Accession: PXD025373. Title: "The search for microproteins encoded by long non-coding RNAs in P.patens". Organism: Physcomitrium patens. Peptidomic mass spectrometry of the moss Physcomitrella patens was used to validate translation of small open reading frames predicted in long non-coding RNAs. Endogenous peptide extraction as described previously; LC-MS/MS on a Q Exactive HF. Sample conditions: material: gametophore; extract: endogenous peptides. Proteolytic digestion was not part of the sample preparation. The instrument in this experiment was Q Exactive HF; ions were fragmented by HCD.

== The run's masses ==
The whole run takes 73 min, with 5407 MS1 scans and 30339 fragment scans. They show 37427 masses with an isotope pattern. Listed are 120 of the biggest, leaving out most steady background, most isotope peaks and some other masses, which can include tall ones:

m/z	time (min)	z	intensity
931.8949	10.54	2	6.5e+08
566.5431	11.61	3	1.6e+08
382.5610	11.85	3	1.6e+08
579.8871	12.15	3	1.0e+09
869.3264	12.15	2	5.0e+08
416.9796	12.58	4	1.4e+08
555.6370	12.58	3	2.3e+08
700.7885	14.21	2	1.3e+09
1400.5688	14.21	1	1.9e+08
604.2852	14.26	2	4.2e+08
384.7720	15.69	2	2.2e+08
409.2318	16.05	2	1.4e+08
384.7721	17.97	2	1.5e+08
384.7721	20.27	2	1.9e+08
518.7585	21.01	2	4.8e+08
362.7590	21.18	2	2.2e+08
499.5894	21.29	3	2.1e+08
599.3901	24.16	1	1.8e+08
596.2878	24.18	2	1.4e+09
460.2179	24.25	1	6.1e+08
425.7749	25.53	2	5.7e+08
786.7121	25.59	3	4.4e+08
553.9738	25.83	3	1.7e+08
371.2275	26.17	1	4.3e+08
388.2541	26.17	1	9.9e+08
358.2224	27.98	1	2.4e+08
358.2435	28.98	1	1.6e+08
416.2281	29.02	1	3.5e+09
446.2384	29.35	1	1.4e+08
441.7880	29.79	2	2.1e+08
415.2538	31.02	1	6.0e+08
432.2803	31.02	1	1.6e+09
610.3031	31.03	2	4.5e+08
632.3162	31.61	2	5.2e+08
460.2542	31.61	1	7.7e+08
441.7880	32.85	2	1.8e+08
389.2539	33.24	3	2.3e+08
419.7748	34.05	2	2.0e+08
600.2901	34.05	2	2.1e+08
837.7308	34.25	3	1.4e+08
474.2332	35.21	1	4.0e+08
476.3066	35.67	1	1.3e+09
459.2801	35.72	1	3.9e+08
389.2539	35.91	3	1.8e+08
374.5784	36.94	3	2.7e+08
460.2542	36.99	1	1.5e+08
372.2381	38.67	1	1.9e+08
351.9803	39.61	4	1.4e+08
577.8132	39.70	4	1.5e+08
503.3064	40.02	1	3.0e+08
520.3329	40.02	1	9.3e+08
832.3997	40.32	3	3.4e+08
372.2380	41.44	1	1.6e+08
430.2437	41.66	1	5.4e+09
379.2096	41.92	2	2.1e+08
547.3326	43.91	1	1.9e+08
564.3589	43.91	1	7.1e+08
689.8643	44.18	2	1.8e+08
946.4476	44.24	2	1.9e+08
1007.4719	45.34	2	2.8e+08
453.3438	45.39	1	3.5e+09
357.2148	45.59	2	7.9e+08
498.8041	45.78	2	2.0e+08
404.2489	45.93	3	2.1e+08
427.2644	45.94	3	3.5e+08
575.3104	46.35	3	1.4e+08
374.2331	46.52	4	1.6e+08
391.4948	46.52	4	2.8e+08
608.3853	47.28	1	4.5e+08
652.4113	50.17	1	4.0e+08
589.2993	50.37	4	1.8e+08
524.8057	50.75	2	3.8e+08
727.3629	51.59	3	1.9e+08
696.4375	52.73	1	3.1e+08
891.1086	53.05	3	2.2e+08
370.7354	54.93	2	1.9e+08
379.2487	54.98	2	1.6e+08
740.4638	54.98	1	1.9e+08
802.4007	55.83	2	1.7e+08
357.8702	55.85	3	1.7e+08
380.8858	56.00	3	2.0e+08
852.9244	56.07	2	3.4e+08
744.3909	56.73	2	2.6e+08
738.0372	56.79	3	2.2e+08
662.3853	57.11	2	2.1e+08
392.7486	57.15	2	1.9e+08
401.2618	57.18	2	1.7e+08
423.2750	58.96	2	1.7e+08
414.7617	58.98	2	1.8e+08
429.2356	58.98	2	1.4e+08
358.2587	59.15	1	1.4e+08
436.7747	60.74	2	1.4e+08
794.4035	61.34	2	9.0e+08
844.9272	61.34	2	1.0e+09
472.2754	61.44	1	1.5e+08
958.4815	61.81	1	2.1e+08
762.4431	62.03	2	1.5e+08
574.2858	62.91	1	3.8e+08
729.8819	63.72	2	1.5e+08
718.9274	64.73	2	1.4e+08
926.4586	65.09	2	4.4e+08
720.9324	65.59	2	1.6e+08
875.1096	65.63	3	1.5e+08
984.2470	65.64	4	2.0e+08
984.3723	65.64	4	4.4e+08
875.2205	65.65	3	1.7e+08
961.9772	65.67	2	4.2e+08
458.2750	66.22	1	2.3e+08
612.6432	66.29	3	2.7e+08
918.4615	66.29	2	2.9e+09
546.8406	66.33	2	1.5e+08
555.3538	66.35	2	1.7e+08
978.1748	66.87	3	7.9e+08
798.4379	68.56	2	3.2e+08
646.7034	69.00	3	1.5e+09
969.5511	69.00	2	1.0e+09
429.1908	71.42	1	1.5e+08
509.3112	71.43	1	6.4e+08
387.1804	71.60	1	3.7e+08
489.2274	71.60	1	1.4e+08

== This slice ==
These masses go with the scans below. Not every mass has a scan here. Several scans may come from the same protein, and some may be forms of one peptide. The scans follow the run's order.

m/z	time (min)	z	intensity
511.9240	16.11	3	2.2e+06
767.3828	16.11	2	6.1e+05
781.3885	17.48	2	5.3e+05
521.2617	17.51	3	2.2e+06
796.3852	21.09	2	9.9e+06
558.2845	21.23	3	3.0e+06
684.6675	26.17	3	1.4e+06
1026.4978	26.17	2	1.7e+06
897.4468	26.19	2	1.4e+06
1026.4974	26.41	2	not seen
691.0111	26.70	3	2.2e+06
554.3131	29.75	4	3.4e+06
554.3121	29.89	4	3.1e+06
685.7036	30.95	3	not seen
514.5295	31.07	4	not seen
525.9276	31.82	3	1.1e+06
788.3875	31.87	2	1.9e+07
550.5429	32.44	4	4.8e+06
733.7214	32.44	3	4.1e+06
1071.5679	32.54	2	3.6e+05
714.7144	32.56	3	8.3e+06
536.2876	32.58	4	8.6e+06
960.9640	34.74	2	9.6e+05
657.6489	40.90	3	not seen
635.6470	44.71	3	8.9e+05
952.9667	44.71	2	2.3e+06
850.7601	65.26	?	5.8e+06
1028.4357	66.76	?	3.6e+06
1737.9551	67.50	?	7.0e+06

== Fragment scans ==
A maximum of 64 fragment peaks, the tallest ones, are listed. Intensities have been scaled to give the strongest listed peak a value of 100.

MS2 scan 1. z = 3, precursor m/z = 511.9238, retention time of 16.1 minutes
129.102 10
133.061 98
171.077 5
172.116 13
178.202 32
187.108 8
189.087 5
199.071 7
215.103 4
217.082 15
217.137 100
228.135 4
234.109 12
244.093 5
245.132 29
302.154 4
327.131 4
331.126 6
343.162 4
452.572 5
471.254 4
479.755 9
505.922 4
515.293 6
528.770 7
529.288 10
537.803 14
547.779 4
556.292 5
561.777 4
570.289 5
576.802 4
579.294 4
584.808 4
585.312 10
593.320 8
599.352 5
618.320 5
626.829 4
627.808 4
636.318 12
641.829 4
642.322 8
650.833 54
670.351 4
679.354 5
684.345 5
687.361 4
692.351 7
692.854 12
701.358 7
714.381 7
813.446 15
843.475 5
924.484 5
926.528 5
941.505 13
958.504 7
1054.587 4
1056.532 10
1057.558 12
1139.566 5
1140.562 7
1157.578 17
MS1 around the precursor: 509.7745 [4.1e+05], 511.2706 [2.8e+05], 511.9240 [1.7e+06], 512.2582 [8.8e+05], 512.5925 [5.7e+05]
Potential peptides: {"MLGGKKEVDVQDTN": 0.99}
Protein: Cysteine proteinase inhibitor (LOC112292851, A0A2K1JEF1)
Annotation: {"217.137": "a2", "133.061": "y1", "650.833": "b12²⁺", "245.132": "b2", "1157.578": "y10-H2O", "217.082": "y2-NH3", "636.318": "y12-H2O²⁺", "692.854": "b13-H2O²⁺ M+1", "234.109": "y2", "529.288": "b10²⁺", "479.755": "b9²⁺", "642.322": "b12-NH3²⁺", "593.320": "b11²⁺", "187.108": "int VD-CO", "692.351": "b13-H2O²⁺", "958.504": "b9", "701.358": "b13²⁺", "331.126": "y3-H2O", "244.093": "int QD", "843.475": "b8", "641.829": "b12-H2O²⁺", "343.162": "int DVQ", "215.103": "int VD", "579.294": "y10-H2O²⁺", "302.154": "b3", "505.922": "precursor-H2O³⁺", "228.135": "int VQ", "584.808": "b11-NH3²⁺"}

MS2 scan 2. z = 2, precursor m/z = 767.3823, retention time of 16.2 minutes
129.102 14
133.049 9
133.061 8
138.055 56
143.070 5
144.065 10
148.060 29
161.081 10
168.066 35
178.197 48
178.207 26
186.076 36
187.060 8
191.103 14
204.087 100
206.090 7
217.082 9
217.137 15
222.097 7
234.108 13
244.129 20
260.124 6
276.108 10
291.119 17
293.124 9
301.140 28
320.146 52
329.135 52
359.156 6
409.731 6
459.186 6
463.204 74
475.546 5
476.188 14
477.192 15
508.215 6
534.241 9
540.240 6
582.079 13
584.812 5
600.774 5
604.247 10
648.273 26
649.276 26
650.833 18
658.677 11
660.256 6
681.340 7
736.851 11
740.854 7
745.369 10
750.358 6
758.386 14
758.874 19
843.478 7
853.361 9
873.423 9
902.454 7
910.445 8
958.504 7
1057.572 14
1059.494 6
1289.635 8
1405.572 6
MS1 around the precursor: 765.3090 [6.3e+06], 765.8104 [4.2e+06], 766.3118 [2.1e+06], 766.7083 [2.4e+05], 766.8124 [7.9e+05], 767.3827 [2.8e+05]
The same neutral mass as scan 1, at another charge and at about the same time. Recurring here: scan 1's b8, b9, b12²⁺, y1 and y2.
Potential peptides: {"MLGGKKEVDVQDTN": 0.90}
Protein: Cysteine proteinase inhibitor (LOC112292851, A0A2K1JEF1)
Annotation: {"758.874": "precursor-NH3²⁺", "650.833": "b12²⁺", "217.137": "a2", "477.192": "y4", "1057.572": "b10", "758.386": "precursor-H2O²⁺", "234.108": "y2", "217.082": "y2-NH3", "1289.635": "y12", "133.061": "y1", "843.478": "b8", "958.504": "b9", "459.186": "y4-H2O"}

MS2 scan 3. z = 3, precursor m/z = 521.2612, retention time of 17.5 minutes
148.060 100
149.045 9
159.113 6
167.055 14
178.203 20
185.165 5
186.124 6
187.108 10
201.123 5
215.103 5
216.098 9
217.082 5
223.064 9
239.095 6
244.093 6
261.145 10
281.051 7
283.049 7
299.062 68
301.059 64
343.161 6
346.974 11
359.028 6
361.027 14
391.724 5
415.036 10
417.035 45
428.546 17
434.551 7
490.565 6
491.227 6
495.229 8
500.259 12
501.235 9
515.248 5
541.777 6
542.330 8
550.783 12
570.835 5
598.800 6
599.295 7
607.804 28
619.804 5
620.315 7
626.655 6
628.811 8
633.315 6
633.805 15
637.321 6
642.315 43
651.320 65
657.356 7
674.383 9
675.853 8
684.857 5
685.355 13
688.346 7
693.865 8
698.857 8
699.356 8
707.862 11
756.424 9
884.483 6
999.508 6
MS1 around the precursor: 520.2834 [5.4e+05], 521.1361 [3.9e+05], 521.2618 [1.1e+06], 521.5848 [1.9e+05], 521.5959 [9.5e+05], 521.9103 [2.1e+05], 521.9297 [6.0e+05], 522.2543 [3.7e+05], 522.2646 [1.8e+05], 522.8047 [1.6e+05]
Potential peptides: {"GKKEVDVQDTNSLE": 0.99}
Protein: Cysteine proteinase inhibitor (LOC112292851, A0A2K1JEF1)
Annotation: {"148.060": "y1", "651.320": "b12²⁺", "642.315": "b12-H2O²⁺", "607.804": "b11²⁺", "550.783": "b10²⁺", "500.259": "b9²⁺", "707.862": "b13²⁺", "261.145": "y2", "187.108": "int VD-CO", "216.098": "int TN", "756.424": "b7", "699.356": "b13-NH3²⁺", "542.330": "b5", "698.857": "b13-H2O²⁺", "657.356": "b6", "599.295": "b11-NH3²⁺", "244.093": "int QD", "884.483": "b8", "598.800": "b11-H2O²⁺", "999.508": "b9", "186.124": "b2", "343.161": "int DVQ", "541.777": "b10-H2O²⁺", "201.123": "int SL", "217.082": "int DT", "215.103": "int VD"}

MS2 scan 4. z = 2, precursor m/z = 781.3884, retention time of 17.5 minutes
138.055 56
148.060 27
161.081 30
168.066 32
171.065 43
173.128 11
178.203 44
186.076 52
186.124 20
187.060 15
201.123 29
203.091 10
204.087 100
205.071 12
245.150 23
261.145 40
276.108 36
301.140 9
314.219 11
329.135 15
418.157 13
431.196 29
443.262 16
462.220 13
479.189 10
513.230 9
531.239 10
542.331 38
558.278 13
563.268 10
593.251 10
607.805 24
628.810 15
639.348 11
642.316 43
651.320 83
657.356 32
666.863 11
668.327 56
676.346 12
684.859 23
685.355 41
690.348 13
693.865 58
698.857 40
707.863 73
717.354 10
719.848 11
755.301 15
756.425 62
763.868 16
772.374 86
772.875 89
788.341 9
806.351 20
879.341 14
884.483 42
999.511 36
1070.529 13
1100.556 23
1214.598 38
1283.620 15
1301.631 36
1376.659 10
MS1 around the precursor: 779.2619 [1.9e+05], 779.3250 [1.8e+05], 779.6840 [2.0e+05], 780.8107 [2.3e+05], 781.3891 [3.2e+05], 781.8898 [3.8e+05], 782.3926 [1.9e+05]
The same neutral mass as scan 3, in a different charge state and at about the same time. Recurring here: that scan's b7, b8, b9, b11²⁺, b12²⁺, b13²⁺, y1 and y2.
Potential peptides: {"GKKEVDVQDTNSLE": 0.99}
Protein: Cysteine proteinase inhibitor (LOC112292851, A0A2K1JEF1)
Annotation: {"772.875": "precursor-NH3²⁺", "651.320": "b12²⁺", "707.863": "b13²⁺", "756.425": "b7", "642.316": "b12-H2O²⁺", "884.483": "b8", "261.145": "y2", "698.857": "b13-H2O²⁺", "1214.598": "b11", "542.331": "b5", "999.511": "b9", "1301.631": "b12", "657.356": "b6", "201.123": "int SL", "148.060": "y1", "607.805": "b11²⁺", "1100.556": "b10", "186.124": "b2", "806.351": "y7", "443.262": "b4", "1283.620": "b12-H2O", "462.220": "y4", "418.157": "int DTNS", "314.219": "b3", "173.128": "int SL-CO", "639.348": "b6-H2O", "1376.659": "y12", "563.268": "y5", "788.341": "y7-H2O"}

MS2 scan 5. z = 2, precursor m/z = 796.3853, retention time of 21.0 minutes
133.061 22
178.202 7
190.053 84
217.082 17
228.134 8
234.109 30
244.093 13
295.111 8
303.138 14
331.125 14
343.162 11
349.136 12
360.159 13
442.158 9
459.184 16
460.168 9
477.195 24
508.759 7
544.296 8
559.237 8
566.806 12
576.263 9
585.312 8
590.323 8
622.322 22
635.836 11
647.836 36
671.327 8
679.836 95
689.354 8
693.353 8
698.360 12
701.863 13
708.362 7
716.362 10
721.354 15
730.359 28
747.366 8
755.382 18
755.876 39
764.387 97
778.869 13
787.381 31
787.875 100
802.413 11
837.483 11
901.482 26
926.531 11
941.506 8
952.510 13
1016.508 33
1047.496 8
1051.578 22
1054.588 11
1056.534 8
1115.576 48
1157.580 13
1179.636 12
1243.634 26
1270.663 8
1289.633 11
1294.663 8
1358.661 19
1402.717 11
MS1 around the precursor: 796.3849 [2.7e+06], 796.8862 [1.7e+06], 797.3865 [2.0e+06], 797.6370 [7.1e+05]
Relative to scan 2, the neutral mass is about 58.01 Da heavier. The peaks in common include that scan's y1, y2, y4 and y12. Shifted by that mass, divided by the ion's charge: scan 2's b8 to 901.482, b9 to 1016.508, b10 to 1115.576, b12²⁺ to 679.836.
Potential peptides: {"[Acetyl]-M[Oxidation]LGGKKEVDVQDTN": 0.99}
Protein: Cysteine proteinase inhibitor (LOC112292851, A0A2K1JEF1)
Annotation: {"787.875": "precursor-NH3²⁺", "764.387": "precursor-CH4SO²⁺", "679.836": "b12²⁺", "190.053": "b1", "1115.576": "b10", "1016.508": "b9", "787.381": "precursor-H2O²⁺", "234.109": "y2", "730.359": "b13²⁺", "901.482": "b8", "1243.634": "b11", "477.195": "y4", "622.322": "b11²⁺", "133.061": "y1", "1051.578": "b10-CH4SO", "1358.661": "b12", "217.082": "y2-NH3", "459.184": "y4-H2O", "721.354": "b13-H2O²⁺", "303.138": "b2", "331.125": "y3-H2O", "244.093": "int QD", "952.510": "b9-CH4SO", "701.863": "y13²⁺", "360.159": "b3", "1157.580": "y10-H2O", "1179.636": "b11-CH4SO", "349.136": "y3", "343.162": "int DVQ", "837.483": "b8-CH4SO", "1289.633": "y12", "802.413": "b7", "1402.717": "y13", "576.263": "y5", "460.168": "y4-NH3", "1294.663": "b12-CH4SO", "559.237": "y5-NH3", "671.327": "b12-NH3²⁺", "228.134": "int VQ", "693.353": "y13-NH3²⁺", "1047.496": "y9", "508.759": "b9²⁺"}

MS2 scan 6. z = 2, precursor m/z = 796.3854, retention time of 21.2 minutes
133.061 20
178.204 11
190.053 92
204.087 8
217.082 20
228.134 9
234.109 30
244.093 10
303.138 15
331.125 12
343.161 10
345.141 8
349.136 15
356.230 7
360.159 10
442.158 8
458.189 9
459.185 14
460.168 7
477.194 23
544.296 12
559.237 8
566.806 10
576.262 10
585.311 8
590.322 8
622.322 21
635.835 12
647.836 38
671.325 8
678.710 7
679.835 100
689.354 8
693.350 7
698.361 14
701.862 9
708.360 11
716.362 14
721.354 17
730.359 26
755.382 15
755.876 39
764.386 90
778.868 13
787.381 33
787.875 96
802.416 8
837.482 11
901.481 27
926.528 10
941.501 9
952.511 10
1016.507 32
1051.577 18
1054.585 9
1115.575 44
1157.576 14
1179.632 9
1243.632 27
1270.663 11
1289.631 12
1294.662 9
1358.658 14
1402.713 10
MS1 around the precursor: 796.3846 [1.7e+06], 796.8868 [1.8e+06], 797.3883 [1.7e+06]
The same precursor as scan 5 and at about the same time. Shared peaks include scan 5's y1, y2, y3, y4, y5, y12, y13 and y13²⁺.
Potential peptides: {"[Acetyl]-M[Oxidation]LGGKKEVDVQDTN": 0.99}
Protein: Cysteine proteinase inhibitor (LOC112292851, A0A2K1JEF1)
Annotation: {"679.835": "b12²⁺", "787.875": "precursor-NH3²⁺", "190.053": "b1", "764.386": "precursor-CH4SO²⁺", "1115.575": "b10", "787.381": "precursor-H2O²⁺", "1016.507": "b9", "234.109": "y2", "1243.632": "b11", "901.481": "b8", "730.359": "b13²⁺", "477.194": "y4", "622.322": "b11²⁺", "133.061": "y1", "217.082": "y2-NH3", "1051.577": "b10-CH4SO", "721.354": "b13-H2O²⁺", "349.136": "y3", "303.138": "b2", "1358.658": "b12", "1157.576": "y10-H2O", "459.185": "y4-H2O", "1289.631": "y12", "331.125": "y3-H2O", "837.482": "b8-CH4SO", "343.161": "int DVQ", "1402.713": "y13", "952.511": "b9-CH4SO", "576.262": "y5", "244.093": "int QD", "360.159": "b3", "701.862": "y13²⁺", "1179.632": "b11-CH4SO", "1294.662": "b12-CH4SO", "228.134": "int VQ", "458.189": "int DVQD", "559.237": "y5-NH3", "802.416": "b7", "671.325": "b12-NH3²⁺", "345.141": "int QDT", "460.168": "y4-NH3", "693.350": "y13-NH3²⁺", "356.230": "int LGGK"}

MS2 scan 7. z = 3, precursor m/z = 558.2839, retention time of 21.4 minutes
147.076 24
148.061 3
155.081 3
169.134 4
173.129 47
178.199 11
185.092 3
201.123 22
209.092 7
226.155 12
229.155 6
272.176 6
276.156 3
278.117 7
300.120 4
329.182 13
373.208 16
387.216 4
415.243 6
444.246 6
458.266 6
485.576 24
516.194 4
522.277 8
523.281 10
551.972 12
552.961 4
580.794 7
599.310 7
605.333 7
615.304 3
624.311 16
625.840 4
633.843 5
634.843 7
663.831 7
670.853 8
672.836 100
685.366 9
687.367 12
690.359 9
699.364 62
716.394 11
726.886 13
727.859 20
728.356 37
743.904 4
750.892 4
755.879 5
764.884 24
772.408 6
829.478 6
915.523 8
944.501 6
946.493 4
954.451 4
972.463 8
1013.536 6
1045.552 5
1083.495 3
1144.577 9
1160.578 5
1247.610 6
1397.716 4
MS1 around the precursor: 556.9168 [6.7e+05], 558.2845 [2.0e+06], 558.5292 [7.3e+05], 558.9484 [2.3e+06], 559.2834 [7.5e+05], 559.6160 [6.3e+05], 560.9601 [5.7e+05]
Potential peptides: {"SIQPSDTDLGSKAPKE": 0.99}
Protein: 33 kDa subunit of oxygen evolving system of photosystem II (LOC112290635, A0A2K1JMQ6)
Annotation: {"672.836": "y13²⁺", "699.364": "y7-NH3", "173.129": "a2", "728.356": "y14-NH3²⁺", "201.123": "b2", "727.859": "y14-H2O²⁺", "624.311": "y12²⁺", "373.208": "y3", "329.182": "b3", "226.155": "int PK", "716.394": "y7", "523.281": "y10²⁺", "663.831": "y13-H2O²⁺", "580.794": "y11²⁺", "415.243": "y8²⁺", "829.478": "y8", "1247.610": "y12", "944.501": "y9", "444.246": "y4", "1045.552": "y10", "1160.578": "y11", "516.194": "int PSDTD", "300.120": "int PSD", "1083.495": "b11-H2O", "615.304": "b12²⁺", "276.156": "y2", "148.061": "y1", "185.092": "int PS"}

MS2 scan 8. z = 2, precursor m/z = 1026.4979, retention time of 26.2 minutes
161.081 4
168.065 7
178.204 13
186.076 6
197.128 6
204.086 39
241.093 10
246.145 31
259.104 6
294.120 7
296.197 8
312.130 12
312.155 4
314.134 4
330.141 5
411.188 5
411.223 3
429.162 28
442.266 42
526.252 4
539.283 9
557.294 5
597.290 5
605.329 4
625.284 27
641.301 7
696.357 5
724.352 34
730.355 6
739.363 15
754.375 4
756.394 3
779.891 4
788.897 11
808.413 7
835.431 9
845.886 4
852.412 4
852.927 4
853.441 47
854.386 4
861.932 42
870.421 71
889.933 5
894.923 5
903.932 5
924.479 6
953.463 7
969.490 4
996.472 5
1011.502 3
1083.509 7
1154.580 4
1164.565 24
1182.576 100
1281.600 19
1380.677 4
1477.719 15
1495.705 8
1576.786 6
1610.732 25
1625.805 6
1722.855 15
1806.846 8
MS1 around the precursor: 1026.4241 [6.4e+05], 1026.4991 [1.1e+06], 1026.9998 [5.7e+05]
Potential peptides: {"GNSAPPTDKQSVPTDDPVVQ": 0.99}
Protein: Cysteine proteinase inhibitor (LOC112292851, A0A2K1JEF1)
Annotation: {"1182.576": "b12", "870.421": "y8", "442.266": "y4", "861.932": "y16²⁺", "246.145": "y2", "429.162": "int PTDD", "625.284": "int PTDDPV", "1610.732": "b16", "1164.565": "b12-H2O", "1722.855": "y16", "312.130": "b4-H2O", "241.093": "b3-H2O", "539.283": "y5-H2O", "1495.705": "b15", "296.197": "int PVV", "1806.846": "b18", "953.463": "b19²⁺", "1083.509": "b11", "197.128": "int VP", "259.104": "b3", "1625.805": "y15", "996.472": "b10", "903.932": "b18²⁺", "894.923": "b18-H2O²⁺", "330.141": "b4", "411.188": "int PPTD", "557.294": "y5", "969.490": "y9", "1154.580": "a12", "852.412": "y8-H2O", "312.155": "int DPV", "845.886": "b17-NH3²⁺", "1380.677": "b14", "314.134": "int PTD", "852.927": "y16-H2O²⁺", "411.223": "int DPVV"}

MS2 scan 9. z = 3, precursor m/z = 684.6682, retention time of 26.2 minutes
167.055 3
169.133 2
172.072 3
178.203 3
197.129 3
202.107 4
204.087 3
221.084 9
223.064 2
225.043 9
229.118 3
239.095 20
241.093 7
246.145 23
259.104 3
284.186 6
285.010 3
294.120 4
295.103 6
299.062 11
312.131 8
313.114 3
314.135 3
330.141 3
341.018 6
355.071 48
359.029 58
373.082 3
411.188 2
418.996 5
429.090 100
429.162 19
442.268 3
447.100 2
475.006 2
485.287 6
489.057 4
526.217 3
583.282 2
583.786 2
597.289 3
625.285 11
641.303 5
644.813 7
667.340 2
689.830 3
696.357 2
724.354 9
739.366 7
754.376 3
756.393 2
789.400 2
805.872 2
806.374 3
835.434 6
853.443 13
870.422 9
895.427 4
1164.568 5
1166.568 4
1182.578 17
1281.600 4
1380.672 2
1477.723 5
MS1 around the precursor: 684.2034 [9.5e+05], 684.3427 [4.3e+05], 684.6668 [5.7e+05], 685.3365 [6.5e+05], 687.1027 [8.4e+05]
Same neutral mass as scan 8, at another charge and at about the same time. Shared peaks include scan 8's b3, b4, b12, b14, y2, y4 and y8.
Potential peptides: {"GNSAPPTDKQSVPTDDPVVQ": 0.90}
Protein: Cysteine proteinase inhibitor (LOC112292851, A0A2K1JEF1)
Annotation: {"246.145": "y2", "429.162": "int PTDD", "1182.578": "b12", "625.285": "int PTDDPV", "870.422": "y8", "312.131": "b4-H2O", "241.093": "b3-H2O", "1164.568": "b12-H2O", "1166.568": "y11-H2O", "229.118": "y2-NH3", "442.268": "y4", "330.141": "b4", "259.104": "b3", "313.114": "b4-NH3", "806.374": "b16²⁺ M+1", "526.217": "int PTDDP", "172.072": "b2", "314.135": "int PTD", "805.872": "b16²⁺", "583.786": "b12-NH3²⁺ M+1", "583.282": "b12-NH3²⁺", "411.188": "int PPTD", "1380.672": "b14", "667.340": "int PPTDKQ"}

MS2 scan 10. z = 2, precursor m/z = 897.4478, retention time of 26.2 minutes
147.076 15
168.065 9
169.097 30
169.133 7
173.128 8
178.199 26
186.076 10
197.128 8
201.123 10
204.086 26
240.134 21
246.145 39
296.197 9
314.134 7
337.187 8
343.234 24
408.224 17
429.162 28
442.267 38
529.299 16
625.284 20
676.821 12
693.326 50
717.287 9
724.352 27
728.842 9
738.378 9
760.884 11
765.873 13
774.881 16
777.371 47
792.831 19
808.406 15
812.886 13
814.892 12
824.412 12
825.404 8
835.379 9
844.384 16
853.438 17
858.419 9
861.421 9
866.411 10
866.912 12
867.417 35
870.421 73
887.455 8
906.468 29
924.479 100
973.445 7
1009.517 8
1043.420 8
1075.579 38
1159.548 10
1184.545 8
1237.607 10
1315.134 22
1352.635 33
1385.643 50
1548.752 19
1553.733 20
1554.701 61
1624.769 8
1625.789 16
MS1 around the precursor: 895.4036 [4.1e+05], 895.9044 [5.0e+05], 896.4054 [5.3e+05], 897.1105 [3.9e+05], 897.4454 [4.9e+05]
Compared with scan 8, the neutral mass is about 258.10 Da lighter. Recurring here: that scan's y2, y4, y8 and y15. Shifted by that mass: that scan's b10 to 738.378 (b7 here), b11 to 825.404 (b8 here), b12 to 924.479 (b9 here), b15 to 1237.607 (b12 here), b16 to 1352.635 (b13 here).
Potential peptides: {"APPTDKQSVPTDDPVVQ": 0.99}
Protein: Cysteine proteinase inhibitor (LOC112292851, A0A2K1JEF1)
Annotation: {"924.479": "b9", "870.421": "y8", "246.145": "y2", "442.267": "y4", "1352.635": "b13", "169.097": "b2", "906.468": "b9-H2O", "429.162": "int PTDD", "625.284": "int PTDDPV", "1548.752": "b15", "774.881": "b15²⁺", "1625.789": "y15", "147.076": "y1", "765.873": "b15-H2O²⁺", "676.821": "b13²⁺", "824.412": "b16²⁺", "1237.607": "b12", "296.197": "int PVV", "738.378": "b7", "825.404": "b8", "314.134": "int PTD"}
Probably co-isolated: APAPAPESVDDEEAAPVK, charge 2, m/z 896.93; its peaks: b3 240.134, b4 337.187, y3 343.234, b5 408.224, y8 858.419, y9 973.445, y11 1159.548, y13 1385.643, y15 1553.733, y16 1624.769

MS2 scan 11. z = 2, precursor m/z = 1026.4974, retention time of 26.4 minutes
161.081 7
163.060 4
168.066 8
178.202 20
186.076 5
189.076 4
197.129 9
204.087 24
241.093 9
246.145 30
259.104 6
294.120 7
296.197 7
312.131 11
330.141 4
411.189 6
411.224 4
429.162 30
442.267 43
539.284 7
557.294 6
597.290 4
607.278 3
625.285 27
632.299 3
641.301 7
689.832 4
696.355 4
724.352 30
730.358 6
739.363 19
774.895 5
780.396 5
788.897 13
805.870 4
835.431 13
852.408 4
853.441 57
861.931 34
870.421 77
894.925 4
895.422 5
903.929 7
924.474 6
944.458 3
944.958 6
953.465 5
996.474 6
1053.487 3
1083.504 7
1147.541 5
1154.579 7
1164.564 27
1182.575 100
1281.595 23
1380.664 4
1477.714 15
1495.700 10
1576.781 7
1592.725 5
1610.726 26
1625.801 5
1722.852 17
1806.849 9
Same precursor as scan 8 and at about the same time. Shared peaks include that scan's b19²⁺, y2, y4, y5, y8, y15, y16 and y16²⁺.
Potential peptides: {"GNSAPPTDKQSVPTDDPVVQ": 0.99}
Protein: Cysteine proteinase inhibitor (LOC112292851, A0A2K1JEF1)
Annotation: {"1182.575": "b12", "870.421": "y8", "442.267": "y4", "861.931": "y16²⁺", "246.145": "y2", "429.162": "int PTDD", "625.285": "int PTDDPV", "1164.564": "b12-H2O", "1610.726": "b16", "1722.852": "y16", "312.131": "b4-H2O", "1495.700": "b15", "241.093": "b3-H2O", "197.129": "int VP", "1806.849": "b18", "903.929": "b18²⁺", "1154.579": "a12", "1083.504": "b11", "296.197": "int PVV", "539.284": "y5-H2O", "996.474": "b10", "944.958": "b19-NH3²⁺", "259.104": "b3", "411.189": "int PPTD", "557.294": "y5", "1625.801": "y15", "895.422": "b18-NH3²⁺", "953.465": "b19²⁺", "1592.725": "b16-H2O", "1380.664": "b14", "330.141": "b4", "852.408": "y8-H2O", "805.870": "b16²⁺", "411.224": "int DPVV", "894.925": "b18-H2O²⁺", "944.458": "b19-H2O²⁺", "607.278": "b7-H2O"}

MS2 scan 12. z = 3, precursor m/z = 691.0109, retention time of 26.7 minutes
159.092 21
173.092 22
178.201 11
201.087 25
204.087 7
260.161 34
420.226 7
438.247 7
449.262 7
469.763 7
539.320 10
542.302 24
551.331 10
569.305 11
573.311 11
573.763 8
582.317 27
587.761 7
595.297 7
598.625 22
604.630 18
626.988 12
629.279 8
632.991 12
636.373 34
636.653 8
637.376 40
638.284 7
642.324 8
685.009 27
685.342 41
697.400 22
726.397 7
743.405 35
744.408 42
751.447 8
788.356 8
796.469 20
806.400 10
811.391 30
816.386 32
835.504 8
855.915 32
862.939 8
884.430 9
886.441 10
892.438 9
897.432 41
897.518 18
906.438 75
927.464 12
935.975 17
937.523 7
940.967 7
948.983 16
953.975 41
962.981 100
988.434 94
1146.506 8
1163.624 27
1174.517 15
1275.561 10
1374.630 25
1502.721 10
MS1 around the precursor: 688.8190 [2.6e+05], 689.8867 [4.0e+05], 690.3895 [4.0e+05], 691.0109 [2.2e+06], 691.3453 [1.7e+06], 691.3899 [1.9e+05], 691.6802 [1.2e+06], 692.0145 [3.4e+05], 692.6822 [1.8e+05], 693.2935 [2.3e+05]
Potential peptides: {"AEVSRTGDGDWTVKHATIQ": 0.99}
Protein: Cysteine proteinase inhibitor (LOC112292851, A0A2K1JEF1)
Annotation: {"962.981": "b18²⁺", "988.434": "b10", "906.438": "b17²⁺", "685.342": "precursor-NH3³⁺", "953.975": "b18-H2O²⁺", "897.432": "b17-H2O²⁺", "260.161": "y2", "855.915": "b16²⁺", "816.386": "b8", "811.391": "b15-H2O²⁺", "685.009": "precursor-H2O³⁺", "201.087": "b2", "1374.630": "b13", "542.302": "y9²⁺", "697.400": "y6", "173.092": "a2", "159.092": "imm W", "796.469": "y7", "897.518": "y8", "935.975": "y17²⁺", "1174.517": "b11", "927.464": "y17-NH3²⁺", "569.305": "y5", "1502.721": "b14", "1275.561": "b12", "886.441": "y16²⁺", "629.279": "b12-H2O²⁺", "449.262": "y8²⁺", "638.284": "b12²⁺", "438.247": "int KHAT", "587.761": "b11²⁺"}

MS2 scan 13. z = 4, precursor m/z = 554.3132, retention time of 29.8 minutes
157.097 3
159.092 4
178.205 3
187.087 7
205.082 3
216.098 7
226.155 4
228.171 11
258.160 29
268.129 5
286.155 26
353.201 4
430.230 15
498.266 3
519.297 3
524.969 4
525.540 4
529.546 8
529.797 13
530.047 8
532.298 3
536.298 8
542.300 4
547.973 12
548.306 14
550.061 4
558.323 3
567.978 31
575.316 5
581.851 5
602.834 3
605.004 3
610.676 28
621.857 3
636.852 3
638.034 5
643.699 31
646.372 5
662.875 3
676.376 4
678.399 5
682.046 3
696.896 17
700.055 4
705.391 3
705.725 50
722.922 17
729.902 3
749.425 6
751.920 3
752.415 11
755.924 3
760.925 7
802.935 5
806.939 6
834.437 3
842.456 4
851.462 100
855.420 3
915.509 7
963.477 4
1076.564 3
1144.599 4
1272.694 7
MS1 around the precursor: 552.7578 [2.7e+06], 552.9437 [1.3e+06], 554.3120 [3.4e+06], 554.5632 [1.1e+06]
Potential peptides: {"VWVKPGGASKKLEEFKPKDA": 0.99}
Protein: a variant or close relative of Cysteine proteinase inhibitor (LOC112292851, A0A2K1JEF1)
Annotation: {"851.462": "y16²⁺", "705.725": "y19³⁺", "567.978": "y16³⁺", "643.699": "y18³⁺", "258.160": "a2", "610.676": "y17³⁺", "286.155": "b2", "430.230": "y4", "529.797": "y19⁴⁺ M+1", "228.171": "int VK", "530.047": "y19⁴⁺ M+2", "529.546": "y19⁴⁺", "216.098": "int GAS", "915.509": "y17²⁺", "802.935": "y15²⁺", "963.477": "y8", "226.155": "int KP", "353.201": "y6²⁺", "842.456": "y16-H2O²⁺", "550.061": "precursor-NH3⁴⁺", "159.092": "imm W", "205.082": "y2", "834.437": "y7", "1076.564": "y9", "558.323": "y5", "602.834": "y10²⁺", "705.391": "y6", "498.266": "int PGGASK"}

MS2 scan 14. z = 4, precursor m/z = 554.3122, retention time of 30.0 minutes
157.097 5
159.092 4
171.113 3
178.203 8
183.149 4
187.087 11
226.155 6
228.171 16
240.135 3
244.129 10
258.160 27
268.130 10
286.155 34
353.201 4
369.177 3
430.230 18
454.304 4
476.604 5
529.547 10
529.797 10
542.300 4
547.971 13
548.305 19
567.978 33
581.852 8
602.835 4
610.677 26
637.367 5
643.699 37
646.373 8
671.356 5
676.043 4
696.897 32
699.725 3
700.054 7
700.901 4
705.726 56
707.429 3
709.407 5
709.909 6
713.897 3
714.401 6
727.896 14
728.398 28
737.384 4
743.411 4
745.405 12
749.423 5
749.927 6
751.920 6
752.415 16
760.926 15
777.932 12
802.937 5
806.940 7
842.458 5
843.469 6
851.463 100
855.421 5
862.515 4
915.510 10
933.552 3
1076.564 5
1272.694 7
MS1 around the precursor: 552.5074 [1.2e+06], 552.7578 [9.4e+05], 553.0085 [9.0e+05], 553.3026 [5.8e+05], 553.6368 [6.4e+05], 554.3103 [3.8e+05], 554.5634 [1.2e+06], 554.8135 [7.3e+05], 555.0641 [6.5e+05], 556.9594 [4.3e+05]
Same precursor as scan 13 and at about the same time. The peaks in common include that scan's y15²⁺, y16²⁺, y16³⁺, y17²⁺, y17³⁺, y18³⁺, y19³⁺ and y19⁴⁺.
Potential peptides: {"VWVKPGGASKKLEEFKPKDA": 0.90}
Protein: a variant or close relative of Cysteine proteinase inhibitor (LOC112292851, A0A2K1JEF1)
Annotation: {"851.463": "y16²⁺", "705.726": "y19³⁺", "643.699": "y18³⁺", "286.155": "b2", "567.978": "y16³⁺", "258.160": "a2", "610.677": "y17³⁺", "430.230": "y4", "228.171": "int VK", "915.510": "y17²⁺", "529.547": "y19⁴⁺", "244.129": "int KD", "529.797": "y19⁴⁺ M+1", "226.155": "int KP", "842.458": "y16-H2O²⁺", "1076.564": "y9", "802.937": "y15²⁺", "159.092": "imm W", "602.835": "y10²⁺", "353.201": "y6²⁺"}

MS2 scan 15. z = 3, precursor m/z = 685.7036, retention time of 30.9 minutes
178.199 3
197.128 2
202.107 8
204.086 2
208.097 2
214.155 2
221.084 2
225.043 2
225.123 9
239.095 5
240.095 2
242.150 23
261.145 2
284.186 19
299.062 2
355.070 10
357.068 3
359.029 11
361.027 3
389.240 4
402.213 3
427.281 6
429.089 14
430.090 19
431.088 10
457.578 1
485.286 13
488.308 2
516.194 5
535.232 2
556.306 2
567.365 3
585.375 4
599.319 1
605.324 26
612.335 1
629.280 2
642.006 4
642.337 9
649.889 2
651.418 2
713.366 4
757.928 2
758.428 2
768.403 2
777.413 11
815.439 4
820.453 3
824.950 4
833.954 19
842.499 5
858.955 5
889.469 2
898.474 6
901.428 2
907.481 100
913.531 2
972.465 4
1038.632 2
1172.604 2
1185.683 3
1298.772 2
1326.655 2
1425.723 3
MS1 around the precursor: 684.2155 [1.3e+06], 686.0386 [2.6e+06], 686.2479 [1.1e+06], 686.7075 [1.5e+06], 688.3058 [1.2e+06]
Potential peptides: {"IQPSDTDLGSKAPKEVKIE": 0.99}
Protein: 33 kDa subunit of oxygen evolving system of photosystem II (LOC112290635, A0A2K1JMQ6)
Annotation: {"907.481": "y17²⁺", "605.324": "y17³⁺", "242.150": "b2", "225.123": "b2-NH3", "898.474": "y17-H2O²⁺", "858.955": "y16²⁺", "516.194": "int PSDTD", "842.499": "y7", "815.439": "y15²⁺", "389.240": "y3", "1185.683": "y11", "758.428": "y14²⁺ M+1", "1298.772": "y12", "261.145": "y2", "913.531": "y8", "757.928": "y14²⁺", "629.280": "int PSDTDL", "214.155": "a2", "488.308": "y4", "889.469": "b17-NH3²⁺", "649.889": "y12²⁺"}

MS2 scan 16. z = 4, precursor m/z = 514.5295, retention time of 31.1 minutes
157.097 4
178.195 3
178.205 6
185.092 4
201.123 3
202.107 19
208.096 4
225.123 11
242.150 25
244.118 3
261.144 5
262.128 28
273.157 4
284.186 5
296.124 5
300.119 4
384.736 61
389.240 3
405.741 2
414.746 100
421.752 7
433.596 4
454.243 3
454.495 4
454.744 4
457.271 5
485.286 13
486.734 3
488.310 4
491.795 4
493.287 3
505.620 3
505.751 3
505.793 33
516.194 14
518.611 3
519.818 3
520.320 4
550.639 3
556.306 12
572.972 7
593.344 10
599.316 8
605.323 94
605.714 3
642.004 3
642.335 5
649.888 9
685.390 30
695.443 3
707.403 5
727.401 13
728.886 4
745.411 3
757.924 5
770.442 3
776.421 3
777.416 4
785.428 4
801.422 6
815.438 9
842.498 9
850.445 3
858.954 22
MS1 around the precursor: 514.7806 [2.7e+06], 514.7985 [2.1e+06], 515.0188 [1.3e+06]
The same neutral mass as scan 15, at another charge and at about the same time. Shared peaks include that scan's y3, y4, y7, y12²⁺, y14²⁺, y15²⁺, y16²⁺ and y17³⁺.
Potential peptides: {"IQPSDTDLGSKAPKEVKIE": 0.99}
Protein: 33 kDa subunit of oxygen evolving system of photosystem II (LOC112290635, A0A2K1JMQ6)
Annotation: {"605.323": "y17³⁺", "242.150": "b2", "858.954": "y16²⁺", "516.194": "int PSDTD", "225.123": "b2-NH3", "593.344": "y11²⁺", "815.438": "y15²⁺", "842.498": "y7", "649.888": "y12²⁺", "421.752": "y7²⁺", "572.972": "y16³⁺", "261.144": "y2", "757.924": "y14²⁺", "457.271": "y8²⁺", "707.403": "y13²⁺", "433.596": "y12³⁺", "300.119": "int PSD", "273.157": "int GSK", "454.744": "y17⁴⁺ M+2", "454.495": "y17⁴⁺ M+1", "488.310": "y4", "695.443": "int PKEVKI", "505.620": "y14³⁺", "850.445": "y16-NH3²⁺", "389.240": "y3", "454.243": "y17⁴⁺"}

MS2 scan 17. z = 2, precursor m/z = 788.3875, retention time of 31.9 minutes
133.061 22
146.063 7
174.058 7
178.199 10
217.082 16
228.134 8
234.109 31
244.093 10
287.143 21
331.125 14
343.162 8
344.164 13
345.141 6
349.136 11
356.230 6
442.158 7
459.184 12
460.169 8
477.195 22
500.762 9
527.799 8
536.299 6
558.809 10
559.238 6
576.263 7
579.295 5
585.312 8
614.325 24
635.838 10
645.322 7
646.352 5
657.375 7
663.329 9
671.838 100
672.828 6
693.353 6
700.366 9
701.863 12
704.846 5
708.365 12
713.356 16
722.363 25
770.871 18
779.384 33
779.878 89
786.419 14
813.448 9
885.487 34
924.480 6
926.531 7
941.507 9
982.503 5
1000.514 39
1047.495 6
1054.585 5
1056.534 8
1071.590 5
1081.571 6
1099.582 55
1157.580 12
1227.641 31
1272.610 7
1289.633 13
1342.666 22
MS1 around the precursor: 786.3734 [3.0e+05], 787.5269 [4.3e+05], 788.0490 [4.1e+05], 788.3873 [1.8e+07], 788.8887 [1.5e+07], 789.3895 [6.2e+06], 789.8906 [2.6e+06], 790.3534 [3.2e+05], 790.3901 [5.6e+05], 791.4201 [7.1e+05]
Relative to scan 5, this peptide measures about 16.00 Da lighter. Recurring here: scan 5's y1, y2, y3, y4, y5, y9, y12 and y13²⁺. Moved by the same mass: scan 5's b1 to 174.058, b2 to 287.143, b3 to 344.164, b7 to 786.419, b8 to 885.487.
Potential peptides: {"[Acetyl]-MLGGKKEVDVQDTN": 0.99}
Protein: Cysteine proteinase inhibitor (LOC112292851, A0A2K1JEF1)
Annotation: {"671.838": "b12²⁺", "779.878": "precursor-NH3²⁺", "1099.582": "b10", "1000.514": "b9", "885.487": "b8", "779.384": "precursor-H2O²⁺", "234.109": "y2", "1227.641": "b11", "722.363": "b13²⁺", "614.325": "b11²⁺", "133.061": "y1", "477.195": "y4", "1342.666": "b12", "287.143": "b2", "217.082": "y2-NH3", "713.356": "b13-H2O²⁺", "331.125": "y3-H2O", "786.419": "b7", "1289.633": "y12", "344.164": "b3", "459.184": "y4-H2O", "1157.580": "y10-H2O", "701.863": "y13²⁺", "349.136": "y3", "244.093": "int QD", "500.762": "b9²⁺", "663.329": "b12-NH3²⁺", "460.169": "y4-NH3", "343.162": "int DVQ", "228.134": "int VQ", "174.058": "b1", "657.375": "b6", "146.063": "a1", "1272.610": "y12-NH3", "645.322": "y12²⁺", "576.263": "y5", "1081.571": "b10-H2O", "356.230": "int LGGK", "345.141": "int QDT", "1047.495": "y9", "559.238": "y5-NH3", "693.353": "y13-NH3²⁺", "1071.590": "a10", "579.295": "y10-H2O²⁺", "982.503": "b9-H2O"}

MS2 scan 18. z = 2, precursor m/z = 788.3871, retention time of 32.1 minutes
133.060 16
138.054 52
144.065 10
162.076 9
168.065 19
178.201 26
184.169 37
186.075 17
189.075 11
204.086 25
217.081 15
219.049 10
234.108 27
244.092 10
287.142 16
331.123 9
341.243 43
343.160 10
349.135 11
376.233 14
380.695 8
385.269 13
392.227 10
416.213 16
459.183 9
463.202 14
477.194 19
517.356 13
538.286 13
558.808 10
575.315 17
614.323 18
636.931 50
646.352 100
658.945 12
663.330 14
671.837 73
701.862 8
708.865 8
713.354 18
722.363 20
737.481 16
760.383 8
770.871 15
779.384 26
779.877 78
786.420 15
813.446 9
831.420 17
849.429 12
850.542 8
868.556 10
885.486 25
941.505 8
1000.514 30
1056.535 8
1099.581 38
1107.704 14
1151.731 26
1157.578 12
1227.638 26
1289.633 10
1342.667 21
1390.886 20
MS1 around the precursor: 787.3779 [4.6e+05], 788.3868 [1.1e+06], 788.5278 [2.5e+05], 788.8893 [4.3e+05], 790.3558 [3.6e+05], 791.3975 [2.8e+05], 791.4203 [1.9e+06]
The same precursor as scan 17 and at about the same time. The peaks in common include that scan's b12²⁺, b13²⁺, y1, y2, y3, y4, y12 and y13²⁺.
Potential peptides: {"[Acetyl]-MLGGKKEVDVQDTN": 0.99}
Protein: Cysteine proteinase inhibitor (LOC112292851, A0A2K1JEF1)
Annotation: {"779.877": "precursor-NH3²⁺", "671.837": "b12²⁺", "1099.581": "b10", "1000.514": "b9", "234.108": "y2", "1227.638": "b11", "779.384": "precursor-H2O²⁺", "885.486": "b8", "1342.667": "b12", "722.363": "b13²⁺", "477.194": "y4", "713.354": "b13-H2O²⁺", "614.323": "b11²⁺", "133.060": "y1", "287.142": "b2", "217.081": "y2-NH3", "786.420": "b7", "663.330": "b12-NH3²⁺", "1157.578": "y10-H2O", "349.135": "y3", "1289.633": "y12", "244.092": "int QD", "343.160": "int DVQ", "459.183": "y4-H2O", "331.123": "y3-H2O", "701.862": "y13²⁺"}

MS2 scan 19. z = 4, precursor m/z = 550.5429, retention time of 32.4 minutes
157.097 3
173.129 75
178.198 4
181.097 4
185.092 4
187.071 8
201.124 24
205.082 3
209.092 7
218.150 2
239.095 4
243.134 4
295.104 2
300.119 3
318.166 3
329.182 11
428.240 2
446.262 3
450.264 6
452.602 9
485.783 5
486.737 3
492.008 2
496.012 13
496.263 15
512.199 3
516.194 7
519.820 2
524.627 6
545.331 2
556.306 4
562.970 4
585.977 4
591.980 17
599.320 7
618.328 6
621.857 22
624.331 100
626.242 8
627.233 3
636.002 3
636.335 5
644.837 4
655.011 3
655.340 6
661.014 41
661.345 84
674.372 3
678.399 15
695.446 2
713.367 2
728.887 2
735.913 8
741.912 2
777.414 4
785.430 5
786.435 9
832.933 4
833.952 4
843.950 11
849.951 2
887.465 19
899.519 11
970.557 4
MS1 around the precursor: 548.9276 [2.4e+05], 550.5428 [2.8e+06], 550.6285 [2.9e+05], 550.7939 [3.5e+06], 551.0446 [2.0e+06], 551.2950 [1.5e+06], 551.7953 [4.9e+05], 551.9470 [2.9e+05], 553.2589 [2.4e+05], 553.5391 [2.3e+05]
Against scan 7, this peptide measures about 526.31 Da heavier. Shared peaks include scan 7's b2 and b3. Shifted by that mass, divided by the ion's charge: scan 7's y1 to 674.372 (y6 here), y3 to 899.519 (y8 here), y4 to 970.557 (y9 here), y8²⁺ to 678.399 (y13²⁺ here), y10²⁺ to 786.435 (y15²⁺ here).
Potential peptides: {"SIQPSDTDLGSKAPKEVKIEG": 0.99}
Protein: 33 kDa subunit of oxygen evolving system of photosystem II (LOC112290635, A0A2K1JMQ6)
Annotation: {"624.331": "y18³⁺", "173.129": "a2", "201.124": "b2", "621.857": "y12²⁺", "887.465": "y17²⁺", "591.980": "y17³⁺", "678.399": "y13²⁺", "329.182": "b3", "843.950": "y16²⁺", "899.519": "y8", "452.602": "y13³⁺", "786.435": "y15²⁺", "735.913": "y14²⁺", "187.071": "y2-H2O", "516.194": "int PSDTD", "450.264": "y8²⁺", "524.627": "y15³⁺", "485.783": "y9²⁺", "185.092": "int PS", "562.970": "y16³⁺", "970.557": "y9", "243.134": "int IE", "300.119": "int PSD", "674.372": "y6", "446.262": "y4", "318.166": "y3", "157.097": "int PS-CO", "205.082": "y2", "695.446": "int PKEVKI", "545.331": "y5"}

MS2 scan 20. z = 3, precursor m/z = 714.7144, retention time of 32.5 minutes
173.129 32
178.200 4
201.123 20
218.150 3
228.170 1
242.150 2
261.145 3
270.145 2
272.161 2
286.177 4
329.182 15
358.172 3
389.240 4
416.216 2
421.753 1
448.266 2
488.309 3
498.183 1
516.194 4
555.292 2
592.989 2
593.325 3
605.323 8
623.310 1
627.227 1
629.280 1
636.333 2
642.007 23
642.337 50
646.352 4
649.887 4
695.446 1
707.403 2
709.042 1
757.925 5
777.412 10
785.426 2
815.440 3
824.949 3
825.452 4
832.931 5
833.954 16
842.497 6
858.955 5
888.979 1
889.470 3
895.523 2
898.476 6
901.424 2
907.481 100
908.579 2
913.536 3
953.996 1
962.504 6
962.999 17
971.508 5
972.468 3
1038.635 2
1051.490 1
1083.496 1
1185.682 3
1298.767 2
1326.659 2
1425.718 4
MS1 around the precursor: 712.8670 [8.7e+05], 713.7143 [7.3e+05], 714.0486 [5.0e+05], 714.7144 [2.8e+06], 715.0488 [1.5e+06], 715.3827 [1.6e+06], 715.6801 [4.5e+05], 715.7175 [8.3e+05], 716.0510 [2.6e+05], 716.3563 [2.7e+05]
Against scan 19, the neutral mass is about 57.02 Da lighter. Recurring here: that scan's b2 and b3. Shifted by that mass, divided by the ion's charge: that scan's y3 to 261.145 (y2 here), y4 to 389.240 (y3 here), y5 to 488.309 (y4 here), y8 to 842.497 (y7 here), y8²⁺ to 421.753 (y7²⁺ here).
Potential peptides: {"SIQPSDTDLGSKAPKEVKIE": 0.99}
Protein: 33 kDa subunit of oxygen evolving system of photosystem II (LOC112290635, A0A2K1JMQ6)
Annotation: {"907.481": "y17²⁺", "173.129": "a2", "201.123": "b2", "962.999": "y18-NH3²⁺", "329.182": "b3", "605.323": "y17³⁺", "898.476": "y17-H2O²⁺", "962.504": "y18-H2O²⁺", "842.497": "y7", "971.508": "y18²⁺", "858.955": "y16²⁺", "757.925": "y14²⁺", "389.240": "y3", "516.194": "int PSDTD", "649.887": "y12²⁺", "1185.682": "y11", "913.536": "y8", "488.309": "y4", "815.440": "y15²⁺", "261.145": "y2", "1298.767": "y12", "895.523": "y8-H2O", "448.266": "y8-H2O²⁺", "242.150": "int IQ", "707.403": "y13²⁺", "1083.496": "b11-H2O", "695.446": "int PKEVKI", "629.280": "int PSDTDL", "709.042": "precursor-NH3³⁺", "421.753": "y7²⁺", "228.170": "int VK"}

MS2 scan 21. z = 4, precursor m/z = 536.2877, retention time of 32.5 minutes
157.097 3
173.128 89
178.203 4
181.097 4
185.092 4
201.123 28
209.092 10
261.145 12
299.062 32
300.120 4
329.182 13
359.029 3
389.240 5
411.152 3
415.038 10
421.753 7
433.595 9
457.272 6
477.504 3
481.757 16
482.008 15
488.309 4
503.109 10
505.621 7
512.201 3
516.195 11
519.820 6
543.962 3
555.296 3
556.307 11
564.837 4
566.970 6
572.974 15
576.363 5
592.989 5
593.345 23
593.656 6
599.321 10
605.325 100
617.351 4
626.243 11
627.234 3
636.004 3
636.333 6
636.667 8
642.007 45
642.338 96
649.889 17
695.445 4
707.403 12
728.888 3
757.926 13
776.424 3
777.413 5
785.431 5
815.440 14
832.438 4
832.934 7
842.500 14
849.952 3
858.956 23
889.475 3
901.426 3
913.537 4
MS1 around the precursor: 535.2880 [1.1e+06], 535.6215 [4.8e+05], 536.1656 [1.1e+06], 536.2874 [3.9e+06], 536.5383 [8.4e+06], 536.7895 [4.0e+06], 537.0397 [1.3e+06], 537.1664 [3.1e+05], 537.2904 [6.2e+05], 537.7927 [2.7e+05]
Same neutral mass as scan 20, at another charge and at about the same time. The peaks in common include scan 20's y7²⁺, y8, y12²⁺, y13²⁺, y14²⁺, y15²⁺, y16²⁺ and y17³⁺.
Potential peptides: {"SIQPSDTDLGSKAPKEVKIE": 0.99}
Protein: 33 kDa subunit of oxygen evolving system of photosystem II (LOC112290635, A0A2K1JMQ6)
Annotation: {"605.325": "y17³⁺", "173.128": "a2", "201.123": "b2", "593.345": "y11²⁺", "858.956": "y16²⁺", "649.889": "y12²⁺", "572.974": "y16³⁺", "842.500": "y7", "815.440": "y15²⁺", "757.926": "y14²⁺", "329.182": "b3", "707.403": "y13²⁺", "261.145": "y2", "516.195": "int PSDTD", "433.595": "y12³⁺", "421.753": "y7²⁺", "505.621": "y14³⁺", "457.272": "y8²⁺", "389.240": "y3", "185.092": "int PS", "617.351": "y5", "913.537": "y8", "488.309": "y4", "564.837": "y10²⁺", "695.445": "int PKEVKI", "300.120": "int PSD", "543.962": "y15³⁺", "157.097": "int PS-CO", "849.952": "y16-H2O²⁺"}

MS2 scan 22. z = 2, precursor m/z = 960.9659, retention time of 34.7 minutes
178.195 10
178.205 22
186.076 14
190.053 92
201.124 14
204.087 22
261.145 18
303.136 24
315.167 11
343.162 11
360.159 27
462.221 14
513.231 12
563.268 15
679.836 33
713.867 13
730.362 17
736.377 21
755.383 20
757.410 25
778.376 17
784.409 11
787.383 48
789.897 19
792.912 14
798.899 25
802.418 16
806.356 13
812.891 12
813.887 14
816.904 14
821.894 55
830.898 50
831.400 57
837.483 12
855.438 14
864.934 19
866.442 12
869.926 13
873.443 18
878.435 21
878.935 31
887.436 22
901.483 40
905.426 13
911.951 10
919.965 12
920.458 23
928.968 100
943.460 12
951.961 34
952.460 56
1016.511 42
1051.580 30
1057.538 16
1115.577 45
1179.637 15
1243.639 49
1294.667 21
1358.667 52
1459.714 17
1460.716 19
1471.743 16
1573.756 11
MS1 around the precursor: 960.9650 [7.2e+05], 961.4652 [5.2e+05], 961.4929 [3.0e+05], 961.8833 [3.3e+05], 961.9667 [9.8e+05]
Relative to scan 6, this peptide measures about 329.16 Da heavier. Recurring here: scan 6's b7, b8, b9, b10, b11, b12, b12²⁺ and b13²⁺. Moved by the same mass, divided by the ion's charge: that scan's y1 to 462.221 (y4 here), y2 to 563.268 (y5 here), y4 to 806.356 (y7 here), y5 to 905.426 (y8 here), y13²⁺ to 866.442 (y16²⁺ here).
Potential peptides: {"[Acetyl]-M[Oxidation]LGGKKEVDVQDTNSLE": 0.99}
Protein: Cysteine proteinase inhibitor (LOC112292851, A0A2K1JEF1)
Annotation: {"928.968": "precursor-CH4SO²⁺", "190.053": "b1", "831.400": "b15²⁺ M+1", "952.460": "precursor-NH3²⁺", "821.894": "b15-H2O²⁺", "1358.667": "b12", "830.898": "b15²⁺", "1243.639": "b11", "787.383": "b14²⁺", "1115.577": "b10", "1016.511": "b9", "901.483": "b8", "951.961": "precursor-H2O²⁺", "679.836": "b12²⁺", "878.935": "b16-NH3²⁺", "1051.580": "b10-CH4SO", "360.159": "b3", "303.136": "b2", "887.436": "b16²⁺", "1294.667": "b12-CH4SO", "878.435": "b16-H2O²⁺", "1460.716": "b13 M+1", "261.145": "y2", "1459.714": "b13", "730.362": "b13²⁺", "778.376": "b14-H2O²⁺", "802.418": "b7", "1179.637": "b11-CH4SO", "563.268": "y5", "201.124": "int SL", "462.221": "y4", "806.356": "y7", "905.426": "y8", "837.483": "b8-CH4SO", "866.442": "y16²⁺", "784.409": "b7-H2O", "315.167": "int NSL", "343.162": "int DVQ", "1573.756": "b14"}

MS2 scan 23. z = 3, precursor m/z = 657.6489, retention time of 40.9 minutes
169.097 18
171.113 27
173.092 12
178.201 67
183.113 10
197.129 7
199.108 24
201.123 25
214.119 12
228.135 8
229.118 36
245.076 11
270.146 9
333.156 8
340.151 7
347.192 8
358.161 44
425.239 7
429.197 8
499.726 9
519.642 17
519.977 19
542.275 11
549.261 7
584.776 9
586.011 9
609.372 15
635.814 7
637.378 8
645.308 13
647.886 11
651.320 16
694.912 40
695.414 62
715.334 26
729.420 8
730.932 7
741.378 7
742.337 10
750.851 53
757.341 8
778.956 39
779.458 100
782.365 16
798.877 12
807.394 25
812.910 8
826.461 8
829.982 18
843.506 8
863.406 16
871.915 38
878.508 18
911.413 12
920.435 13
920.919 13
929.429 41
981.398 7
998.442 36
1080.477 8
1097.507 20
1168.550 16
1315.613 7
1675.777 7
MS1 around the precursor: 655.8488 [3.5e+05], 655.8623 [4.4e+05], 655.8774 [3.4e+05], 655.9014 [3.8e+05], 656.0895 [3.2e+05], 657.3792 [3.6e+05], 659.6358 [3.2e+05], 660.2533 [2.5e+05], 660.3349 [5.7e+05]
Potential peptides: {"IDELANFAVSEHNNRQN": 0.99}
Protein: a variant or close relative of Cysteine proteinase inhibitor (LOC112292851, A0A2K1JEF1)
Annotation: {"750.851": "y13²⁺", "358.161": "b3", "929.429": "y16²⁺", "871.915": "y15²⁺", "229.118": "b2", "998.442": "y8", "171.113": "int AV", "715.334": "y12²⁺", "807.394": "y14²⁺", "201.123": "a2", "1097.507": "y9", "1168.550": "y10", "863.406": "y15-NH3²⁺", "782.365": "y6", "645.308": "y5", "920.919": "y16-NH3²⁺", "798.877": "y14-NH3²⁺", "911.413": "y7", "245.076": "int DE", "742.337": "y13-NH3²⁺", "584.776": "y10²⁺", "499.726": "y8²⁺", "1080.477": "y9-NH3", "429.197": "int DELA", "333.156": "int ANF", "1315.613": "y11", "340.151": "b3-H2O", "549.261": "y9²⁺"}

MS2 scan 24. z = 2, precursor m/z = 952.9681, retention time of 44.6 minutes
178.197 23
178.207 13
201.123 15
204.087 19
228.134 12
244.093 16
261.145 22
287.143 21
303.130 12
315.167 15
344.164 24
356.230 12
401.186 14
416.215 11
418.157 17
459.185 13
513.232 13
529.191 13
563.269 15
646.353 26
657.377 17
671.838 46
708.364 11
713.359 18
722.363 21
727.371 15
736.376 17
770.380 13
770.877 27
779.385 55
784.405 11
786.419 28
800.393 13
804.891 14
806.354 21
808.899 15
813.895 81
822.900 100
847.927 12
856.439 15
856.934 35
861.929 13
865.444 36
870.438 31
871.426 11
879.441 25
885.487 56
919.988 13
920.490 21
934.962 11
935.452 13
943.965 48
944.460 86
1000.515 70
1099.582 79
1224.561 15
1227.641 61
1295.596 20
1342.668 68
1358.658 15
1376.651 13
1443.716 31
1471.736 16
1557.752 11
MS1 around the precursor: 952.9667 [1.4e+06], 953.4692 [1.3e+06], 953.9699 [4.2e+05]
Compared with scan 22, the neutral mass is about 16.00 Da lighter. The peaks in common include that scan's y2, y5 and y7. Moved by the same mass: scan 22's b2 to 287.143, b3 to 344.164, b7 to 786.419, b8 to 885.487, b9 to 1000.515.
Potential peptides: {"[Acetyl]-MLGGKKEVDVQDTNSLE": 0.99}
Protein: Cysteine proteinase inhibitor (LOC112292851, A0A2K1JEF1)
Annotation: {"822.900": "b15²⁺", "944.460": "precursor-NH3²⁺", "813.895": "b15-H2O²⁺", "1099.582": "b10", "1000.515": "b9", "1342.668": "b12", "1227.641": "b11", "885.487": "b8", "779.385": "b14²⁺", "943.965": "precursor-H2O²⁺", "671.838": "b12²⁺", "870.438": "b16-H2O²⁺", "1443.716": "b13", "786.419": "b7", "770.877": "b14-NH3²⁺", "879.441": "b16²⁺", "344.164": "b3", "261.145": "y2", "287.143": "b2", "722.363": "b13²⁺", "806.354": "y7", "713.359": "b13-H2O²⁺", "418.157": "int DTNS", "657.377": "b6", "244.093": "int QD", "315.167": "int NSL", "201.123": "int SL", "563.269": "y5", "401.186": "b4", "1376.651": "y12", "770.380": "b14-H2O²⁺", "459.185": "int QDTN", "356.230": "int LGGK", "228.134": "int VQ", "303.130": "int TNS", "416.215": "int TNSL", "1557.752": "b14"}

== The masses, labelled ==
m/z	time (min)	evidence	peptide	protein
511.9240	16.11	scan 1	MLGGKKEVDVQDTN	Cysteine proteinase inhibitor (A0A2K1JEF1)
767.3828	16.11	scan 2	MLGGKKEVDVQDTN	Cysteine proteinase inhibitor (A0A2K1JEF1)
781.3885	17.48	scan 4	GKKEVDVQDTNSLE	Cysteine proteinase inhibitor (A0A2K1JEF1)
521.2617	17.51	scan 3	GKKEVDVQDTNSLE	Cysteine proteinase inhibitor (A0A2K1JEF1)
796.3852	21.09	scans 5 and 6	[Acetyl]-M[Oxidation]LGGKKEVDVQDTN	Cysteine proteinase inhibitor (A0A2K1JEF1)
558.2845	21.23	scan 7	SIQPSDTDLGSKAPKE	33 kDa subunit of oxygen evolving system of photosystem II (A0A2K1JMQ6)
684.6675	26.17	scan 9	GNSAPPTDKQSVPTDDPVVQ	Cysteine proteinase inhibitor (A0A2K1JEF1)
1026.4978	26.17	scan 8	GNSAPPTDKQSVPTDDPVVQ	Cysteine proteinase inhibitor (A0A2K1JEF1)
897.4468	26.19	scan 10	APPTDKQSVPTDDPVVQ	Cysteine proteinase inhibitor (A0A2K1JEF1)
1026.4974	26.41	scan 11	GNSAPPTDKQSVPTDDPVVQ	Cysteine proteinase inhibitor (A0A2K1JEF1)
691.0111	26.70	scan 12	AEVSRTGDGDWTVKHATIQ	Cysteine proteinase inhibitor (A0A2K1JEF1)
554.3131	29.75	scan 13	VWVKPGGASKKLEEFKPKDA	a variant or close relative of Cysteine proteinase inhibitor (A0A2K1JEF1)
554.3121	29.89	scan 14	VWVKPGGASKKLEEFKPKDA	a variant or close relative of Cysteine proteinase inhibitor (A0A2K1JEF1)
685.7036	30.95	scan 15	IQPSDTDLGSKAPKEVKIE	33 kDa subunit of oxygen evolving system of photosystem II (A0A2K1JMQ6)
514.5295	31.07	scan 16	IQPSDTDLGSKAPKEVKIE	33 kDa subunit of oxygen evolving system of photosystem II (A0A2K1JMQ6)
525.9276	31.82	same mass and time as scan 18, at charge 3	[Acetyl]-MLGGKKEVDVQDTN	Cysteine proteinase inhibitor (A0A2K1JEF1)
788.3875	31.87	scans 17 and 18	[Acetyl]-MLGGKKEVDVQDTN	Cysteine proteinase inhibitor (A0A2K1JEF1)
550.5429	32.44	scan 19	SIQPSDTDLGSKAPKEVKIEG	33 kDa subunit of oxygen evolving system of photosystem II (A0A2K1JMQ6)
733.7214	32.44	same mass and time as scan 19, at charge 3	SIQPSDTDLGSKAPKEVKIEG	33 kDa subunit of oxygen evolving system of photosystem II (A0A2K1JMQ6)
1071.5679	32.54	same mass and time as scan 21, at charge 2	SIQPSDTDLGSKAPKEVKIE	33 kDa subunit of oxygen evolving system of photosystem II (A0A2K1JMQ6)
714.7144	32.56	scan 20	SIQPSDTDLGSKAPKEVKIE	33 kDa subunit of oxygen evolving system of photosystem II (A0A2K1JMQ6)
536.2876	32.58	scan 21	SIQPSDTDLGSKAPKEVKIE	33 kDa subunit of oxygen evolving system of photosystem II (A0A2K1JMQ6)
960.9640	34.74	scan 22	[Acetyl]-M[Oxidation]LGGKKEVDVQDTNSLE	Cysteine proteinase inhibitor (A0A2K1JEF1)
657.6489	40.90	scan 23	IDELANFAVSEHNNRQN	a variant or close relative of Cysteine proteinase inhibitor (A0A2K1JEF1)
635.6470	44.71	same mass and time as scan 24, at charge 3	[Acetyl]-MLGGKKEVDVQDTNSLE	Cysteine proteinase inhibitor (A0A2K1JEF1)
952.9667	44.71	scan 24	[Acetyl]-MLGGKKEVDVQDTNSLE	Cysteine proteinase inhibitor (A0A2K1JEF1)
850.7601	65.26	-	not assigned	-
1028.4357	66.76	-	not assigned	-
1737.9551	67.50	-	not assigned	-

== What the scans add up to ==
- Scans 1, 2, 3, 4, 5, 6, 8, 9, 10, 11, 12, 13, 14, 17, 18, 22, 23 and 24: 8 peptides of Cysteine proteinase inhibitor (LOC112292851, A0A2K1JEF1) or of its close relatives.
- Scans 7, 15, 16, 19, 20 and 21: 4 peptides of 33 kDa subunit of oxygen evolving system of photosystem II (LOC112290635, A0A2K1JMQ6). These scans cover residues 299-319 of its 326 residues.